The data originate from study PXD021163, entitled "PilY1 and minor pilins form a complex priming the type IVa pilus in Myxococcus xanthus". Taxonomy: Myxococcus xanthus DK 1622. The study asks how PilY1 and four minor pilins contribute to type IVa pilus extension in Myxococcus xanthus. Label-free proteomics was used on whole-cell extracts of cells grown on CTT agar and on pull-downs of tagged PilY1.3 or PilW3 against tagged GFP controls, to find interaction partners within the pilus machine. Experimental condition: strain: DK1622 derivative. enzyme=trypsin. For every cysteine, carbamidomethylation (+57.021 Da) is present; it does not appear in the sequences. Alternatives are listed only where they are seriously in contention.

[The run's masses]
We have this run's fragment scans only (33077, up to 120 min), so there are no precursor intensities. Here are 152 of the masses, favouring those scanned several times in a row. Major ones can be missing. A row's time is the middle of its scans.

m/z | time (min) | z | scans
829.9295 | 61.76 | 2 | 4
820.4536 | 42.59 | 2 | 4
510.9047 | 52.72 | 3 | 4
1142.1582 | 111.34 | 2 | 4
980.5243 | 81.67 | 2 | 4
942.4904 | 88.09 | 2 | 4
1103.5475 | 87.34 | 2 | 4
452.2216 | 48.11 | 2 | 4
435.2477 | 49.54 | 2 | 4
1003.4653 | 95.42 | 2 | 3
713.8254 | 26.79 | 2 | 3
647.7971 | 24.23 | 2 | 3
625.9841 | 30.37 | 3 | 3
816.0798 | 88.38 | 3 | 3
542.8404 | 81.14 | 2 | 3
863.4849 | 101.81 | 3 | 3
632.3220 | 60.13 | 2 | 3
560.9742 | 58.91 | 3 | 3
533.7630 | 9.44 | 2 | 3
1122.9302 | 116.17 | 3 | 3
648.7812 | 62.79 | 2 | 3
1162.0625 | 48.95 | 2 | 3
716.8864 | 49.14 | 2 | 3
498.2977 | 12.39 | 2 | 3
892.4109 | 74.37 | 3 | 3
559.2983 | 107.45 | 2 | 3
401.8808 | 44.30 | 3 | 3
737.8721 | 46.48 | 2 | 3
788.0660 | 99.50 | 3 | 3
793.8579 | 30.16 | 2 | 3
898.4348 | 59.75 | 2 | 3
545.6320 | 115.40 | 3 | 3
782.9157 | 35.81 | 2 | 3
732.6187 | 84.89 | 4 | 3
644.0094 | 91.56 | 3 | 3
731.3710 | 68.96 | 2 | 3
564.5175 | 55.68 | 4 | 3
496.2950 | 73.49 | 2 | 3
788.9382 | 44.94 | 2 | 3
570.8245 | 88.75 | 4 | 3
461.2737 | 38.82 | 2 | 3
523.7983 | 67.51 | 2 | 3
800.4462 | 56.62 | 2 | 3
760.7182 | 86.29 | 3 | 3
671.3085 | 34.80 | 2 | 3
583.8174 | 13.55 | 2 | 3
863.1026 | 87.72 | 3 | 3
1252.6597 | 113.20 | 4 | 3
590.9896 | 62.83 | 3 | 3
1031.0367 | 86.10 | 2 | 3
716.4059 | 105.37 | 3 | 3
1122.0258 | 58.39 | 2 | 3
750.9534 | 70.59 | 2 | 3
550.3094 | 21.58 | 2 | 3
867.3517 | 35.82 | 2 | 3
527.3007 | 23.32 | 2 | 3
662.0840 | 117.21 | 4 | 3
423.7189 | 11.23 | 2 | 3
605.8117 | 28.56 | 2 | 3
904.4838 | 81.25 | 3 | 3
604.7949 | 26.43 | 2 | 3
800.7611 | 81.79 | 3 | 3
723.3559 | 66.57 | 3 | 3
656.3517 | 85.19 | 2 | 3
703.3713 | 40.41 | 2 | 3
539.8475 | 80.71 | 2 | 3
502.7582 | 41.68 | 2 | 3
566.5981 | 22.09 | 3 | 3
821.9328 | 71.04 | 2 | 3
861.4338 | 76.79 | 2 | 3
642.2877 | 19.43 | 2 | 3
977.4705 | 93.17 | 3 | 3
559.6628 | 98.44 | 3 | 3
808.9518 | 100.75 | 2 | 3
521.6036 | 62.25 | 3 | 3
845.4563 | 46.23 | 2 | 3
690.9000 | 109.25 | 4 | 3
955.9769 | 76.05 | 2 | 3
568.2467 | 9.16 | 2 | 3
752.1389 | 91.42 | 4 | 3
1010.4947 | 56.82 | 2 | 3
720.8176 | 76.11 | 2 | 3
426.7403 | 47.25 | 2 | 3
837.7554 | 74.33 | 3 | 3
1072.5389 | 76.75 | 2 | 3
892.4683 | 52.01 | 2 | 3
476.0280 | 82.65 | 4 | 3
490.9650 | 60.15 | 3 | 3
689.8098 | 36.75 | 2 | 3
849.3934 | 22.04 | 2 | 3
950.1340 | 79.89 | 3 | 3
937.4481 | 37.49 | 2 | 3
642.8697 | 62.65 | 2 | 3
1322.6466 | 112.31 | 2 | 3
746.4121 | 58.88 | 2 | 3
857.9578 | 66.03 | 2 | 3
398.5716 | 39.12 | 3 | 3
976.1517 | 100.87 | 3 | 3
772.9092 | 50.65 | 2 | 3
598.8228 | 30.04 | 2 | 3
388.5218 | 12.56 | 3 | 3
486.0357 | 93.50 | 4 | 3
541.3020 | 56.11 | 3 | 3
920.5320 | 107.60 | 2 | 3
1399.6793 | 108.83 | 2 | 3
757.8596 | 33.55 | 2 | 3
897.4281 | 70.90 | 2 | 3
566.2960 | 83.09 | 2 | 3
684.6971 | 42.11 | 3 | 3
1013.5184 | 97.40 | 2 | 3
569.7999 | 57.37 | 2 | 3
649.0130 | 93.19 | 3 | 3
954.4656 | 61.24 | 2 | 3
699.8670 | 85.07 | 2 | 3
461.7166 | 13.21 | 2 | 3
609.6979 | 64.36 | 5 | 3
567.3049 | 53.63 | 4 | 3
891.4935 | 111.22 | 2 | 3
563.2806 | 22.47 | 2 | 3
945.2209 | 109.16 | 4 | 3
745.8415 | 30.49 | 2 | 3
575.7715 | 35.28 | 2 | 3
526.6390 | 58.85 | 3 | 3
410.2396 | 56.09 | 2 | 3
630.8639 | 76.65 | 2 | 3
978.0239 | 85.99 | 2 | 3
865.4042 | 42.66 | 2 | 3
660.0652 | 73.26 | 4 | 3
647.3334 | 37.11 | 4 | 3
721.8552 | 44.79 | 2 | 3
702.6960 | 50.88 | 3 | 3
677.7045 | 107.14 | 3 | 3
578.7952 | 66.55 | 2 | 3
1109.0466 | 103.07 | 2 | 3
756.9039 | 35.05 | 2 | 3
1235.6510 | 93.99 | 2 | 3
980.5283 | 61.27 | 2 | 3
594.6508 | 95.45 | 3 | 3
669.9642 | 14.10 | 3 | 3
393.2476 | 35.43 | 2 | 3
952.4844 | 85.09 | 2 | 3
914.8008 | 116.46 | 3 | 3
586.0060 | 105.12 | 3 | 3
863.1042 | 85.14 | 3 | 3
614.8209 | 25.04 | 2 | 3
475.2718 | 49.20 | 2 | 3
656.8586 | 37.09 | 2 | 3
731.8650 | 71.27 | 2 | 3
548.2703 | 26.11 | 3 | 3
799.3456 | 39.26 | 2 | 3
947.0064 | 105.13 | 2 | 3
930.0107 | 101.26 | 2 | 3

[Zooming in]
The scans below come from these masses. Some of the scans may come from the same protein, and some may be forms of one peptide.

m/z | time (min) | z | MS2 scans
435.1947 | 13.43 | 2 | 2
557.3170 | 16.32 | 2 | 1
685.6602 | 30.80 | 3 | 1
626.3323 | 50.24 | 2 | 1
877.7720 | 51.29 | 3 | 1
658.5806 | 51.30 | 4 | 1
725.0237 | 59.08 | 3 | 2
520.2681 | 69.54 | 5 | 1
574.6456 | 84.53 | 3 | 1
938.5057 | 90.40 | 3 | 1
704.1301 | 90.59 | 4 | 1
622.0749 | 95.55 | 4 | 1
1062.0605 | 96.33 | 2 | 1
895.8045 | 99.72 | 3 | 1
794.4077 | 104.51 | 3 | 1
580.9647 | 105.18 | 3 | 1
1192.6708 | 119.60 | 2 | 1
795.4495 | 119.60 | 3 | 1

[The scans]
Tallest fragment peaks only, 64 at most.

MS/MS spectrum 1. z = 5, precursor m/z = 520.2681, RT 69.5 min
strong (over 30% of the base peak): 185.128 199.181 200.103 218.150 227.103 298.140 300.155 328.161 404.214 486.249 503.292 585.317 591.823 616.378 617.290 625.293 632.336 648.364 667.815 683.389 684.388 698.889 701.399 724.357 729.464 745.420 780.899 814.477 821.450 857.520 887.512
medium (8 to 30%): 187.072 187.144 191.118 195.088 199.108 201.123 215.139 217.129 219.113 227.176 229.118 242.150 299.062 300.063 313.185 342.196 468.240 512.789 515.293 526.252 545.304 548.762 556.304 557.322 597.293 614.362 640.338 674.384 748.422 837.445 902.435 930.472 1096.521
Peak labels: 780.90 = y14^2, 200.10 = b3, 724.36 = y13^2, 667.82 = y12^2, 300.16 = internal-ALD, 218.15 = y2, 625.29 = b7, 298.14 = internal-PEA, 404.21 = y4, 617.29 = y11^2, 328.16 = b4, 526.25 = internal-PEALD, 640.34 = y6, 1096.52 = y10, 548.76 = y10^2, 201.12 = y2-17, 902.44 = y8, 930.47 = y17^2, 837.45 = y15^2
Plausible peptides:
1. GAAQPEALDAILLTHGHFDHVGEAK 99%
Protein: UPF0173 metal-dependent hydrolase MXAN_1394 (MXAN_1394, Q1DCH2)

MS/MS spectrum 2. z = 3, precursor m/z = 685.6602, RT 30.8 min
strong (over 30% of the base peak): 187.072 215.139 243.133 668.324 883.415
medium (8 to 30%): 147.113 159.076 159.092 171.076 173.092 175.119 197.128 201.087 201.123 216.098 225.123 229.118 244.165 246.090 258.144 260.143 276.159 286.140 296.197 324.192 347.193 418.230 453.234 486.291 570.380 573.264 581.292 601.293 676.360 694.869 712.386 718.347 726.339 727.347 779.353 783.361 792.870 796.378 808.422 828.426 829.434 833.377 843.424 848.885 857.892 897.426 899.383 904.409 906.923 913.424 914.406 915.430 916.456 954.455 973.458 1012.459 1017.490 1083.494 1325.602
Peak labels: 215.14 = a2, 668.32 = y6, 883.42 = y8, 243.13 = b2, 229.12 = internal-VE, 418.23 = y4, 324.19 = b3-18, 1012.46 = y9, 347.19 = y3, 147.11 = y1, 201.09 = internal-AE, 1083.49 = y10, 258.14 = y2-18, 581.29 = y5, 906.92 = y16^2, 796.38 = y7, 727.35 = y13^2, 453.23 = b4-18, 225.12 = b2-18, 792.87 = y14^2, 276.16 = y2, 201.12 = internal-VE-28, 260.14 = internal-MK, 216.10 = internal-SQ, 173.09 = internal-AE-28, 848.89 = y15-17^2, 718.35 = y13-18^2, 779.35 = y7-17, 1325.60 = y12
Plausible peptides:
1. ELVEMKNQAESQSYAAEK 99%
Protein: Chaperone protein DnaK (dnaK, Q1D7I0)

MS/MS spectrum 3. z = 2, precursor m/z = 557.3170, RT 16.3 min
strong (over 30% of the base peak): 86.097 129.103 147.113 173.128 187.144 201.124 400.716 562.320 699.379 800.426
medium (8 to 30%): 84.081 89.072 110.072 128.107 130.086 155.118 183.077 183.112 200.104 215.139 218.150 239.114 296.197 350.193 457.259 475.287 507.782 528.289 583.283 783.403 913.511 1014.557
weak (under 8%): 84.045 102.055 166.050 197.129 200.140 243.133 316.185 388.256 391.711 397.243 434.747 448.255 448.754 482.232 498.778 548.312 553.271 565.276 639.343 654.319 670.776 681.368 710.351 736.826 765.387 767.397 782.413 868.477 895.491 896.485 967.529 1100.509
Peak labels: 86.10 = immonium L/I, 800.43 = y8, 201.12 = b2, 147.11 = y1, 562.32 = y6, 699.38 = y7, 173.13 = a2, 400.72 = y8^2, 129.10 = y1-18, 187.14 = internal-TI-28, 130.09 = y1-17, 215.14 = internal-TI, 350.19 = y7^2, 218.15 = y2, 84.08 = immonium K-17, 913.51 = y9, 457.26 = y9^2, 507.78 = y10^2, 183.11 = b2-18, 296.20 = b3-18, 110.07 = immonium H, 475.29 = y5, 783.40 = b8, 1014.56 = y10, 239.11 = internal-TH, 896.49 = b9, 197.13 = internal-TI-18, 200.14 = y2-18, 548.31 = parent-18^2, 765.39 = b8-18, 782.41 = y8-18, 391.71 = y8-18^2, 639.34 = b6, 448.75 = y9-18^2 M+1, 681.37 = y7-18, 448.26 = y9-18^2, 967.53 = b10, 498.78 = y10-18^2, 388.26 = y4, 316.19 = internal-TIT, 397.24 = b4-18
Plausible peptides:
1. VTITHSSGLAK 99%
Protein: Chaperone protein DnaK (dnaK, Q1D7I0)

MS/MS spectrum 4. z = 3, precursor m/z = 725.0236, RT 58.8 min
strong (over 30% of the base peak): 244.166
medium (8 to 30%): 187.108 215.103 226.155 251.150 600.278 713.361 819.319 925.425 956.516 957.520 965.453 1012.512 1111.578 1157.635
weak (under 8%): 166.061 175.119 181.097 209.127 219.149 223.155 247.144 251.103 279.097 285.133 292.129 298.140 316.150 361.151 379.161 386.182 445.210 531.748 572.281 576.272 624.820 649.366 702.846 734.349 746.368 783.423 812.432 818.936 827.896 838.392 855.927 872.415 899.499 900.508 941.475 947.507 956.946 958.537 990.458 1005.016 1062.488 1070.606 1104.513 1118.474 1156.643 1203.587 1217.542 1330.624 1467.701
Peak labels: 244.17 = y2, 187.11 = a2, 226.16 = y2-18, 600.28 = b5, 1012.51 = b9, 1111.58 = b10, 925.43 = y9, 713.36 = b6, 965.45 = b18^2, 251.15 = internal-HL, 215.10 = b2, 298.14 = b3-18, 316.15 = b3, 941.48 = b8, 746.37 = b14-18^2, 812.43 = b7, 572.28 = y11-18^2, 827.90 = b15-18^2, 1062.49 = y10, 838.39 = y8, 624.82 = b11^2, 531.75 = y10^2, 872.42 = b16^2, 445.21 = b4-18, 285.13 = internal-FH, 251.10 = internal-SY, 223.16 = internal-HL-28, 386.18 = internal-TFH, 855.93 = y16^2, 702.85 = b13-18^2
Plausible peptides:
1. DVTFHLVEAVHSSSYAADPK 99%
Protein: UPF0173 metal-dependent hydrolase MXAN_1394 (MXAN_1394, Q1DCH2)

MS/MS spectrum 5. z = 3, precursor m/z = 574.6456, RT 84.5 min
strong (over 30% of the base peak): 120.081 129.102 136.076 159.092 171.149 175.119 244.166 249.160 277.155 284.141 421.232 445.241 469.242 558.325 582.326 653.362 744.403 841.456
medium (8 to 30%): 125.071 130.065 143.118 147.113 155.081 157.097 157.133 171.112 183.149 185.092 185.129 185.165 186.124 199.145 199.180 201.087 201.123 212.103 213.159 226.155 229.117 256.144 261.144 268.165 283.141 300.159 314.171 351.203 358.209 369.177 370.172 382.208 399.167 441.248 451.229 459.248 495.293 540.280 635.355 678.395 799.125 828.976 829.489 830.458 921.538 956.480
Peak labels: 841.46 = y7, 129.10 = y1-18, 558.33 = y5, 244.17 = y2, 421.23 = y7^2, 469.24 = b6, 445.24 = y4, 744.40 = y6, 159.09 = immonium W, 653.36 = b8, 582.33 = b7, 382.21 = internal-PGGAV, 283.14 = internal-PGGA, 370.17 = b5, 185.09 = b2, 441.25 = a6, 451.23 = b6-18, 956.48 = y8, 358.21 = y3, 147.11 = y1, 635.36 = b8-18, 157.10 = a2, 226.16 = y2-18, 212.10 = internal-PGG, 495.29 = internal-PGGAVI, 399.17 = internal-DPW
Plausible peptides:
1. SPGGAVIAIDPWLSNPK 99%
Protein: UPF0173 metal-dependent hydrolase MXAN_1394 (MXAN_1394, Q1DCH2)

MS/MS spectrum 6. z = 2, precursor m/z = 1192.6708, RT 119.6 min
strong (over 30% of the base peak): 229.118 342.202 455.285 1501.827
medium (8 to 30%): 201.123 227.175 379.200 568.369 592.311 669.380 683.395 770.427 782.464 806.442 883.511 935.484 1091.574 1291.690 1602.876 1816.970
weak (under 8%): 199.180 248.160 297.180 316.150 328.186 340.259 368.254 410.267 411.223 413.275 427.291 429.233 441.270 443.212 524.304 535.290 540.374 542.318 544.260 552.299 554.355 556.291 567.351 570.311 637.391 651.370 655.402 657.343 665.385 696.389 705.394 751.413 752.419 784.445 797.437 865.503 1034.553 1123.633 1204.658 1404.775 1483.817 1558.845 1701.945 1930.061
Peak labels: 342.20 = b3, 455.29 = b4, 1501.83 = y15, 229.12 = b2, 1602.88 = y16, 1091.57 = y11, 592.31 = y6, 568.37 = b5, 201.12 = a2, 1816.97 = y18, 683.40 = b6, 227.18 = internal-IL, 806.44 = y8, 379.20 = y3, 1291.69 = y13, 935.48 = y9, 883.51 = b8, 782.46 = b7, 1204.66 = y12, 1701.95 = y17, 705.39 = y7, 427.29 = a4, 199.18 = internal-IL-28, 429.23 = internal-LDVT, 1930.06 = y19, 535.29 = y5, 340.26 = internal-ILL, 441.27 = internal-LLDV, 248.16 = y2, 316.15 = internal-DVT, 540.37 = a5, 655.40 = a6, 328.19 = internal-LDV, 1034.55 = y10, 865.50 = b8-18, 1483.82 = y15-18, 665.39 = b6-18, 751.41 = y15^2, 567.35 = internal-PLSLGV, 1404.78 = y14
Plausible peptides:
1. DILLLDVTPLSLGVETLGGVMTK 99%
Protein: Chaperone protein DnaK (dnaK, Q1D7I0)

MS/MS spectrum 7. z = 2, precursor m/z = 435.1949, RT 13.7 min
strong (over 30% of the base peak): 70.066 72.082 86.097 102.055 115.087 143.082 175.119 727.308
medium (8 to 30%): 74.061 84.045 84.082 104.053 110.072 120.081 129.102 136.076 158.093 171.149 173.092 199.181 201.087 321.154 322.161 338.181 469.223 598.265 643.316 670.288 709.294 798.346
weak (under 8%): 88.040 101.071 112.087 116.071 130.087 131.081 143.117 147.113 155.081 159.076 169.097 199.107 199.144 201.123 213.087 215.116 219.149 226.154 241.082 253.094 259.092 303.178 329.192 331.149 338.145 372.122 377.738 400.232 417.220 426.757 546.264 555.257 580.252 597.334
Peak labels: 115.09 = a2, 143.08 = b2, 175.12 = y1, 727.31 = y5, 102.06 = immonium E, 598.27 = y4, 136.08 = immonium Y, 469.22 = y3, 338.18 = y2, 104.05 = immonium M, 173.09 = internal-AE-28, 84.05 = immonium E-18, 798.35 = y6, 158.09 = y1-17, 709.29 = y5-18, 201.09 = internal-AE, 321.15 = y2-17, 112.09 = immonium R-17, 259.09 = internal-EE, 241.08 = internal-EE-18, 580.25 = y4-18
Plausible peptides:
1. AAEEMYR 99%
Protein: Chaperone protein DnaK (dnaK, Q1D7I0)

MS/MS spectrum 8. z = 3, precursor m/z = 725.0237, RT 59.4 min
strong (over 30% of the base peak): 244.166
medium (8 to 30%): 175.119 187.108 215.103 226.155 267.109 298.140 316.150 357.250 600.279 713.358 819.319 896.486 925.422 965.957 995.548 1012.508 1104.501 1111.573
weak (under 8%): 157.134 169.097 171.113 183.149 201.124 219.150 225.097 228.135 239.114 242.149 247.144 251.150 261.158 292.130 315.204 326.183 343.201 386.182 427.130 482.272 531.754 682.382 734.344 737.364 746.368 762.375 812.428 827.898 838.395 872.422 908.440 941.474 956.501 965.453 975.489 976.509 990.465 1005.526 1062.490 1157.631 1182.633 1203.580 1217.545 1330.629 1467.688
The same precursor as scan 4. The peaks in common include scan 4's b9, b10, b16^2, b18^2, y2, y8, y9 and y10.
Peak labels: 244.17 = y2, 187.11 = a2, 226.16 = y2-18, 1012.51 = b9, 600.28 = b5, 215.10 = b2, 965.96 = b18^2 M+1, 925.42 = y9, 298.14 = b3-18, 713.36 = b6, 316.15 = b3, 1111.57 = b10, 251.15 = internal-HL, 965.45 = b18^2, 1062.49 = y10, 941.47 = b8, 812.43 = b7, 386.18 = internal-TFH, 838.40 = y8, 746.37 = b14-18^2, 872.42 = b16^2, 827.90 = b15-18^2, 201.12 = internal-VT, 171.11 = internal-AV, 225.10 = internal-HS
Plausible peptides:
1. DVTFHLVEAVHSSSYAADPK 99%
Protein: UPF0173 metal-dependent hydrolase MXAN_1394 (MXAN_1394, Q1DCH2)

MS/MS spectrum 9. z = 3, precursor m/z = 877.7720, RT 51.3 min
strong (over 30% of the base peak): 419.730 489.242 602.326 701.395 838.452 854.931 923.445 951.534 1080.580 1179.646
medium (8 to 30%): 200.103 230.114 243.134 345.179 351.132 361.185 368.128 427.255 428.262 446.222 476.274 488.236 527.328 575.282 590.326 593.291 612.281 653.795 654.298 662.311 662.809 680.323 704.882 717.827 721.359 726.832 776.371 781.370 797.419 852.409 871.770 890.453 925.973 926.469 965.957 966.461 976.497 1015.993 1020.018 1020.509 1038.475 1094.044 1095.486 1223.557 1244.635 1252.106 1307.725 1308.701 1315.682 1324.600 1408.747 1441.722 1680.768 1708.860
Peak labels: 838.45 = y7, 1080.58 = y9, 602.33 = y5, 701.40 = y6, 951.53 = y8, 1179.65 = y10, 419.73 = y7^2, 854.93 = y15^2, 923.45 = b9, 489.24 = y4, 890.45 = y16^2, 797.42 = y14^2, 852.41 = b8, 361.19 = y3, 1038.48 = b10, 593.29 = b5, 871.77 = parent-18^3, 1408.75 = y12, 966.46 = b18^2 M+1, 926.47 = y17^2 M+1, 1020.02 = y19^2, 1307.73 = y11, 781.37 = b7, 476.27 = y8^2, 1095.49 = b11, 704.88 = y12^2, 925.97 = y17^2, 662.81 = b13^2, 1223.56 = b12, 345.18 = b3, 230.11 = internal-QT, 680.32 = b6, 575.28 = b5-18, 612.28 = b12^2, 726.83 = b14^2, 1708.86 = y15, 976.50 = y18^2, 1324.60 = b13, 965.96 = b18^2, 654.30 = b13-17^2, 590.33 = y10^2, 717.83 = b14-18^2, 446.22 = b4, 653.80 = b13-18^2, 1680.77 = b16, 243.13 = internal-EI, 1252.11 = y23^2, 776.37 = b15^2, 662.31 = b6-18
Plausible peptides:
1. KSETFSTAADGQTQVEIHVLQGER 99%
Protein: Chaperone protein DnaK (dnaK, Q1D7I0)

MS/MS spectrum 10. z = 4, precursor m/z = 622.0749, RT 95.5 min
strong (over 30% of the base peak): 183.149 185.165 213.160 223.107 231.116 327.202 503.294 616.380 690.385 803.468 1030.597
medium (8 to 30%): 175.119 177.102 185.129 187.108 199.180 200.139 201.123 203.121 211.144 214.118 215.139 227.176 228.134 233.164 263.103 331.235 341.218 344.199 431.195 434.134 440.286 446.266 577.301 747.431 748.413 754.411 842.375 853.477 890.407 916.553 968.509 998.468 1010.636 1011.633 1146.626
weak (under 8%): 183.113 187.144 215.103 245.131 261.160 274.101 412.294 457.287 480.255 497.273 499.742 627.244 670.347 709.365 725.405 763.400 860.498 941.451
Peak labels: 503.29 = y5, 616.38 = y6, 175.12 = y1, 998.47 = b11, 842.38 = b9, 446.27 = y4, 747.43 = y7, 1146.63 = y11, 860.50 = y8, 941.45 = b10, 499.74 = b11^2, 480.26 = b5
Plausible peptides:
1. ASAHLSSMGVGMPISQALMLGATVR 90%
Protein: PorV/PorQ family protein (MXAN_1424, Q1DCE2)
Likely also present: LVNLILMDAIK (2+), giving 213.16 = b2, 327.20 = b3, 331.24 = y3, 440.29 = b4, 577.30 = y5, 690.39 = y6, 803.47 = y7, 916.55 = y8, 1030.60 = y9

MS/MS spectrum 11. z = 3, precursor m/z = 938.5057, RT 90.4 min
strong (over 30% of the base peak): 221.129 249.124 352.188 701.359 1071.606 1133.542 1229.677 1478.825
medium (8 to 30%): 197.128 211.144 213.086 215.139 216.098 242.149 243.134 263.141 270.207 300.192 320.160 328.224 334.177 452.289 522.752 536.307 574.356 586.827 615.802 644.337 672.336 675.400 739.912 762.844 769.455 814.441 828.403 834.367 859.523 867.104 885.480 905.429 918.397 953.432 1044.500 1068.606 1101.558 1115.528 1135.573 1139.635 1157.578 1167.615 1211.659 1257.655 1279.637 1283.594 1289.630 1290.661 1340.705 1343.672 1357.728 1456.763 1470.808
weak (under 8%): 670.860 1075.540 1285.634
Peak labels: 1071.61 = y10, 1229.68 = y12, 1133.54 = b10, 1343.67 = b12, 1340.71 = y13-17, 536.31 = y10^2, 859.52 = y8, 1456.76 = b13, 1115.53 = b10-18, 1357.73 = y13, 1257.66 = y23^2, 675.40 = y6, 615.80 = b11^2, 300.19 = b3, 1470.81 = y14, 672.34 = b12^2, 586.83 = y11^2, 828.40 = b7, 1211.66 = y12-18, 452.29 = internal-PLLQ, 574.36 = y5, 670.86 = y13-17^2
Plausible peptides:
1. SVIPMHYGTFPLLQGTPDALTGELKK 90%
Protein: UPF0173 metal-dependent hydrolase MXAN_1394 (MXAN_1394, Q1DCH2)

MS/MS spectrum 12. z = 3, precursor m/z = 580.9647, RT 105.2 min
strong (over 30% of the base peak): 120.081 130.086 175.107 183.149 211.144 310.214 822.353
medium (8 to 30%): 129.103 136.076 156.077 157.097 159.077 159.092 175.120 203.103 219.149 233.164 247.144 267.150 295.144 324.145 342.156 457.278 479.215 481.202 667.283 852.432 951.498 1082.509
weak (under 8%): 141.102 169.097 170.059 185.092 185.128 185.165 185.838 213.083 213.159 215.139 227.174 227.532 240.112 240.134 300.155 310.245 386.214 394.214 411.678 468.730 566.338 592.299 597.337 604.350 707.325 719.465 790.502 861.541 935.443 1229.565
Peak labels: 120.08 = immonium F, 822.35 = y6, 175.11 = a2, 310.21 = internal-PLV, 203.10 = b2, 342.16 = y2, 324.15 = y2-18, 156.08 = y1, 481.20 = internal-DDIH, 457.28 = internal-PLVF, 479.22 = y3, 159.09 = immonium W, 1082.51 = y8, 935.44 = y7, 707.33 = y5, 1229.57 = y9, 592.30 = y4, 604.35 = internal-PLVFF, 300.16 = b3, 411.68 = y6^2, 185.09 = b2-18, 394.21 = internal-VFF, 240.11 = y3^2
Plausible peptides:
1. TTPLVFFIDDIHWH 99%
Protein: Conserved domain protein (MXAN_6548, Q1CY53)

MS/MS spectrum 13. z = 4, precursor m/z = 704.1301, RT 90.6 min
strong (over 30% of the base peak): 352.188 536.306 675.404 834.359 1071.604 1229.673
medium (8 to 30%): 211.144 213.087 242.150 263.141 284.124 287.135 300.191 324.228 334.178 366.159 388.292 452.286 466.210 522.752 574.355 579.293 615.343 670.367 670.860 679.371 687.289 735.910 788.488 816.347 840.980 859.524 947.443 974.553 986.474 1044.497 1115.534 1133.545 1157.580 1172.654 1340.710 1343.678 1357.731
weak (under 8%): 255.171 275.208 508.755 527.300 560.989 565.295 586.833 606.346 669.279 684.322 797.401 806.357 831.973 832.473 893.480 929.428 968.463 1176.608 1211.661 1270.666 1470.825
The same neutral mass as scan 11, at another charge and at about the same time. Recurring here: that scan's y6, y8, y10, y10^2, y11^2, y12, y13 and y14.
Peak labels: 1071.60 = y10, 536.31 = y10^2, 1229.67 = y12, 675.40 = y6, 670.86 = y13-17^2, 211.14 = internal-IP, 859.52 = y8, 840.98 = y16^2, 574.36 = y5, 1133.55 = b10, 242.15 = internal-LQ, 670.37 = y13-18^2, 1340.71 = y13-17, 735.91 = y14^2, 213.09 = internal-PD, 300.19 = b3, 788.49 = y7, 974.55 = y9, 615.34 = y12^2, 986.47 = b9, 284.12 = internal-PDA, 324.23 = internal-PLL, 452.29 = internal-PLLQ, 1357.73 = y13, 1172.65 = y11, 287.14 = internal-QGT, 1343.68 = b12, 366.16 = internal-PMH, 687.29 = internal-PMHYGT, 679.37 = y13^2, 1115.53 = b10-18, 388.29 = y3, 968.46 = b9-18, 560.99 = y16^3, 275.21 = y2, 586.83 = y11^2, 1211.66 = y12-18, 832.47 = y16-17^2, 1470.83 = y14, 831.97 = y16-18^2, 527.30 = y10-18^2
Plausible peptides:
1. SVIPMHYGTFPLLQGTPDALTGELKK 99%
Protein: UPF0173 metal-dependent hydrolase MXAN_1394 (MXAN_1394, Q1DCH2)

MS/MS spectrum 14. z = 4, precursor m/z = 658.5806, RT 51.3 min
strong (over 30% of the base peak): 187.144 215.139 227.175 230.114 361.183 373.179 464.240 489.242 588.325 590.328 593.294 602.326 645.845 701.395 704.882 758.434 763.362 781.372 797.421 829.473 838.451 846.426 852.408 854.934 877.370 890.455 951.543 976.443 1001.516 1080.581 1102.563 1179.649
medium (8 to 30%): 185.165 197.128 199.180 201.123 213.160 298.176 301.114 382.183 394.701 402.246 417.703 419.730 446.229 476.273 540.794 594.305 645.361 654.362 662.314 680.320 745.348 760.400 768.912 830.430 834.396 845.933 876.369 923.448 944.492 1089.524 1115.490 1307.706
The same neutral mass as scan 9, in a different charge state and at about the same time. Shared peaks include that scan's y9, y10, y10^2, y11, y12^2, y14^2, y15^2 and y16^2.
Peak labels: 838.45 = y7, 602.33 = y5, 704.88 = y12^2, 852.41 = b8, 763.36 = b7-18, 854.93 = y15^2, 1080.58 = y9, 701.40 = y6, 781.37 = b7, 1179.65 = y10, 890.46 = y16^2, 590.33 = y10^2, 951.54 = y8, 797.42 = y14^2, 489.24 = y4, 593.29 = b5, 361.18 = y3, 230.11 = internal-QT, 645.85 = y11-17^2, 846.43 = y15-17^2, 185.17 = internal-VL-28, 923.45 = b9, 662.31 = b6-18, 760.40 = y13-17^2, 834.40 = b8-18, 446.23 = b4, 417.70 = b8-18^2, 419.73 = y7^2, 301.11 = internal-DGQ, 540.79 = y9^2, 654.36 = y11^2, 213.16 = internal-VL, 680.32 = b6, 476.27 = y8^2, 1307.71 = y11, 845.93 = y15-18^2, 768.91 = y13^2, 382.18 = b7-18^2
Plausible peptides:
1. KSETFSTAADGQTQVEIHVLQGER 99%
Protein: Chaperone protein DnaK (dnaK, Q1D7I0)

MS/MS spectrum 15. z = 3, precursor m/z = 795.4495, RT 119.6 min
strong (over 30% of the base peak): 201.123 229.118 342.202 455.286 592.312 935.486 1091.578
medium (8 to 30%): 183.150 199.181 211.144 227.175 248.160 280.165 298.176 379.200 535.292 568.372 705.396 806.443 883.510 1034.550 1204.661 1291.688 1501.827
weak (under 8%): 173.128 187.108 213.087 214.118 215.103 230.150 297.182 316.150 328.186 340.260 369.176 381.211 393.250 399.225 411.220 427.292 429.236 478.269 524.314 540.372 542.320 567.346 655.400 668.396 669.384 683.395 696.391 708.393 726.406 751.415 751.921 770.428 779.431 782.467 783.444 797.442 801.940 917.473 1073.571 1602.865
The same neutral mass as scan 6, in a different charge state and at about the same time. Shared peaks include scan 6's y9, y10, y11, y12, y13, y15, y15^2 and y16.
Peak labels: 342.20 = b3, 229.12 = b2, 201.12 = a2, 592.31 = y6, 455.29 = b4, 1091.58 = y11, 935.49 = y9, 806.44 = y8, 379.20 = y3, 248.16 = y2, 705.40 = y7, 1501.83 = y15, 535.29 = y5, 1291.69 = y13, 227.18 = internal-IL, 568.37 = b5, 280.17 = internal-VTP-18, 298.18 = internal-VTP, 183.15 = internal-PL-28, 883.51 = b8, 1034.55 = y10, 199.18 = internal-IL-28, 211.14 = internal-PL, 1204.66 = y12, 751.92 = y15^2 M+1, 751.42 = y15^2, 782.47 = b7, 429.24 = internal-LDVT, 683.40 = b6, 917.47 = y9-18, 328.19 = internal-LDV, 316.15 = internal-DVT, 567.35 = internal-PLSLGV, 214.12 = internal-GGV, 478.27 = y4, 427.29 = a4, 1073.57 = y11-18, 187.11 = internal-DV-28, 399.23 = internal-TPLS, 230.15 = y2-18, 215.10 = internal-DV, 655.40 = a6, 540.37 = a5, 1602.87 = y16, 340.26 = internal-ILL, 801.94 = y16^2
Plausible peptides:
1. DILLLDVTPLSLGVETLGGVMTK 99%
Protein: Chaperone protein DnaK (dnaK, Q1D7I0)

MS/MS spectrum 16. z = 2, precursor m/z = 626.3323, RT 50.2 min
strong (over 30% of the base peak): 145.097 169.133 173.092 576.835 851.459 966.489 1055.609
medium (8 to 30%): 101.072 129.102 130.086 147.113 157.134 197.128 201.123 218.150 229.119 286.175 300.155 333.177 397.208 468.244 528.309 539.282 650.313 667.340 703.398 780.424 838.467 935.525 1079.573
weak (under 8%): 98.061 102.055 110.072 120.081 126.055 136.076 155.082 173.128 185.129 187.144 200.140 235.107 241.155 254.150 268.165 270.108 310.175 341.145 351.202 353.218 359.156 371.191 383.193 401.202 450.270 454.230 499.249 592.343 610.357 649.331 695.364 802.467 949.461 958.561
Peak labels: 173.09 = b2, 145.10 = a2, 966.49 = y9, 851.46 = y8, 1079.57 = y10, 780.42 = y7, 539.28 = y5, 667.34 = y6, 147.11 = y1, 129.10 = y1-18, 229.12 = internal-LD, 468.24 = y4, 300.16 = internal-ALD, 397.21 = y3, 101.07 = immonium Q, 650.31 = y6-17, 157.13 = internal-AL-28, 130.09 = y1-17, 201.12 = internal-LD-28, 286.18 = b3, 401.20 = b4, 310.18 = y2, 155.08 = b2-18, 185.13 = internal-AL, 383.19 = b4-18, 136.08 = immonium Y, 454.23 = b5-18, 649.33 = y6-18, 268.17 = b3-18, 949.46 = y9-17, 371.19 = internal-ALDA, 695.36 = b7-18
Plausible peptides:
1. TALDALQAASYK 99%
Protein: Chaperone protein DnaK (dnaK, Q1D7I0)

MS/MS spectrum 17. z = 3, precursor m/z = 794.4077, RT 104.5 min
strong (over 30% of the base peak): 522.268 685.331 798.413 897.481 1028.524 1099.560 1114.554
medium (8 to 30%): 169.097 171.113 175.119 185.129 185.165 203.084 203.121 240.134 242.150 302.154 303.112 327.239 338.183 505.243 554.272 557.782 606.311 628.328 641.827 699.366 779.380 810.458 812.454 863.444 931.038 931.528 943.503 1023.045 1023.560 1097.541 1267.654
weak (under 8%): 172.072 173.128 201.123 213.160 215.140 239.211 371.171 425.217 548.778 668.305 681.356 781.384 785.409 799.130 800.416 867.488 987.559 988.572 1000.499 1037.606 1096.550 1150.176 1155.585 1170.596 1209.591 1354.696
Peak labels: 798.41 = y6, 685.33 = y5, 522.27 = y4, 1099.56 = y9, 1114.55 = b12, 897.48 = y7, 1028.52 = y8, 338.18 = y2, 242.15 = b3, 175.12 = y1, 240.13 = internal-PAA, 185.13 = b2, 169.10 = internal-PA, 505.24 = y4-17, 812.45 = b9, 303.11 = internal-MGN, 203.08 = internal-AM, 1097.54 = b12-17, 1267.65 = y11, 185.17 = internal-VL-28, 302.15 = internal-IMG, 943.50 = b10, 699.37 = b8, 628.33 = b7, 171.11 = internal-LG, 213.16 = internal-VL, 1170.60 = y10, 681.36 = b8-18, 1096.55 = b12-18, 1155.59 = y22^2, 668.31 = y5-17, 781.38 = y6-17, 172.07 = internal-GN, 425.22 = y3
Plausible peptides:
1. ALGLGTDAIMGNPAAMVLYPSYR 99%
Protein: PorV/PorQ family protein (MXAN_1424, Q1DCE2)

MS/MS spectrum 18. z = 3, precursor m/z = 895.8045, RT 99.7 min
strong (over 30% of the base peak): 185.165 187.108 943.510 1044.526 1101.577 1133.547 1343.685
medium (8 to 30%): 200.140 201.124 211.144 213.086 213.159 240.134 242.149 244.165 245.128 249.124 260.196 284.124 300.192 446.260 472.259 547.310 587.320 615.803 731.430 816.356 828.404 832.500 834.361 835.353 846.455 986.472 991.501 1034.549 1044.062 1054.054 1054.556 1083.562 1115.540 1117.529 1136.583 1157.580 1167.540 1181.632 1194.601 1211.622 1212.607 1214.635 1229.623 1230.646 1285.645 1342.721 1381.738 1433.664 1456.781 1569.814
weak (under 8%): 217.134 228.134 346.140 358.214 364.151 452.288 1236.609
Against scan 13, the neutral mass is about 128.10 Da lighter. Shared peaks include that scan's b3, b9, b10 and b12. Moved by the same mass: scan 13's y3 to 260.20 (y2 here), y5 to 446.26 (y4 here), y6 to 547.31 (y5 here), y8 to 731.43 (y7 here), y9 to 846.46 (y8 here).
Peak labels: 943.51 = y9, 1101.58 = y11, 187.11 = b2, 1133.55 = b10, 1343.69 = b12, 185.17 = internal-VI-28, 731.43 = y7, 1456.78 = b13, 547.31 = y5, 1136.58 = y21-17^2, 211.14 = internal-IP, 213.16 = internal-VI, 1083.56 = y11-18, 446.26 = y4, 242.15 = internal-LQ, 472.26 = y9^2, 1229.62 = y12, 1115.54 = b10-18, 1342.72 = y13, 284.12 = internal-PDA, 260.20 = y2, 986.47 = b9, 213.09 = internal-PD, 245.13 = internal-FP, 846.46 = y8, 300.19 = b3, 828.40 = b7, 1211.62 = y12-18, 249.12 = internal-TF, 615.80 = b11^2, 217.13 = internal-FP-28, 452.29 = internal-PLLQ, 358.21 = internal-FPL
Plausible peptides:
1. SVIPMHYGTFPLLQGTPDALTGELK 99%
Protein: UPF0173 metal-dependent hydrolase MXAN_1394 (MXAN_1394, Q1DCH2)

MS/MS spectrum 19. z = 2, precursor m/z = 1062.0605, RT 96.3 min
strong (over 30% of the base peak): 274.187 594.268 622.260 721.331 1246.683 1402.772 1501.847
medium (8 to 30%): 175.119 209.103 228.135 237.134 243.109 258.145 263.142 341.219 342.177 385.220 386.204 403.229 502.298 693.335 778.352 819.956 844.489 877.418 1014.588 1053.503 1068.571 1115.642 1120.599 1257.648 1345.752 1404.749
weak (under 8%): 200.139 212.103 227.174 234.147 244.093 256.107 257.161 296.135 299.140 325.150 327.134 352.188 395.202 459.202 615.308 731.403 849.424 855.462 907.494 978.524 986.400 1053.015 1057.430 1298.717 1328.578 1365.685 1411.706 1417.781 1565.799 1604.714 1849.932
Peak labels: 1402.77 = y14, 274.19 = y2, 1246.68 = y12, 721.33 = b6, 622.26 = b5, 1501.85 = y15, 594.27 = a5, 1115.64 = y11, 175.12 = y1, 693.34 = a6, 877.42 = b8, 819.96 = y16^2, 1014.59 = y10, 778.35 = b7, 237.13 = internal-HV, 209.10 = internal-AH, 1345.75 = y13, 844.49 = y8, 459.20 = internal-YSAH, 299.14 = a2, 257.16 = y2-17, 227.17 = internal-LL, 855.46 = y17^2, 296.14 = internal-SAH, 395.20 = internal-SAHV, 731.40 = y7, 849.42 = a8, 244.09 = internal-AGD, 1849.93 = b18, 327.13 = b2
Plausible peptides:
1. YYSAHVGVMTGLLTLAGDVR 90%
Protein: PorV/PorQ family protein (MXAN_1424, Q1DCE2)
Likely also present: QNVFDDFHAAAEYLVQQK (2+), giving 243.11 = b2, 342.18 = b3, 403.23 = y3, 502.30 = y4, 907.49 = y7, 978.52 = y8, 1120.60 = y10

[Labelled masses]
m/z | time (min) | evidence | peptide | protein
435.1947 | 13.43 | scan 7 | AAEEMYR | dnaK
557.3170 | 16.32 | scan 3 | VTITHSSGLAK | dnaK
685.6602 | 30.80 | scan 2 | ELVEMKNQAESQSYAAEK | dnaK
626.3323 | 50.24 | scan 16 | TALDALQAASYK | dnaK
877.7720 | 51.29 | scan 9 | KSETFSTAADGQTQVEIHVLQGER | dnaK
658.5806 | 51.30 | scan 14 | KSETFSTAADGQTQVEIHVLQGER | dnaK
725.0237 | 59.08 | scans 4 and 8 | DVTFHLVEAVHSSSYAADPK | MXAN_1394
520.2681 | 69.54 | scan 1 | GAAQPEALDAILLTHGHFDHVGEAK | MXAN_1394
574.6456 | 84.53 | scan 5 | SPGGAVIAIDPWLSNPK | MXAN_1394
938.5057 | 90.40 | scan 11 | SVIPMHYGTFPLLQGTPDALTGELKK | MXAN_1394
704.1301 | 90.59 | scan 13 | SVIPMHYGTFPLLQGTPDALTGELKK | MXAN_1394
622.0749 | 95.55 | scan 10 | ASAHLSSMGVGMPISQALMLGATVR | PorV/PorQ family protein (Q1DCE2)
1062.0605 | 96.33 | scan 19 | YYSAHVGVMTGLLTLAGDVR | PorV/PorQ family protein (Q1DCE2)
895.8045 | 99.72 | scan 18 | SVIPMHYGTFPLLQGTPDALTGELK | MXAN_1394
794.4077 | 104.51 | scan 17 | ALGLGTDAIMGNPAAMVLYPSYR | PorV/PorQ family protein (Q1DCE2)
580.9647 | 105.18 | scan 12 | TTPLVFFIDDIHWH | Conserved domain protein (Q1CY53)
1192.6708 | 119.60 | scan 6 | DILLLDVTPLSLGVETLGGVMTK | dnaK
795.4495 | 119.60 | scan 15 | DILLLDVTPLSLGVETLGGVMTK | dnaK

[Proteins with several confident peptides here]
- Scans 1, 4, 5, 8, 11, 13 and 18: 5 peptides of UPF0173 metal-dependent hydrolase MXAN_1394 (MXAN_1394, Q1DCH2). These scans cover residues 61-77, 81-105, 145-164 and 236-261 of its 279 residues.
- Scans 2, 3, 6, 7, 9, 14, 15 and 16: 6 peptides of Chaperone protein DnaK (dnaK, Q1D7I0). These scans cover residues 381-403, 415-438, 492-502, 524-541 and 579-597 of its 636 residues.
- Scans 10, 17 and 19: 3 peptides of PorV/PorQ family protein (MXAN_1424, Q1DCE2). These scans cover residues 42-64, 110-134 and 182-201 of its 282 residues.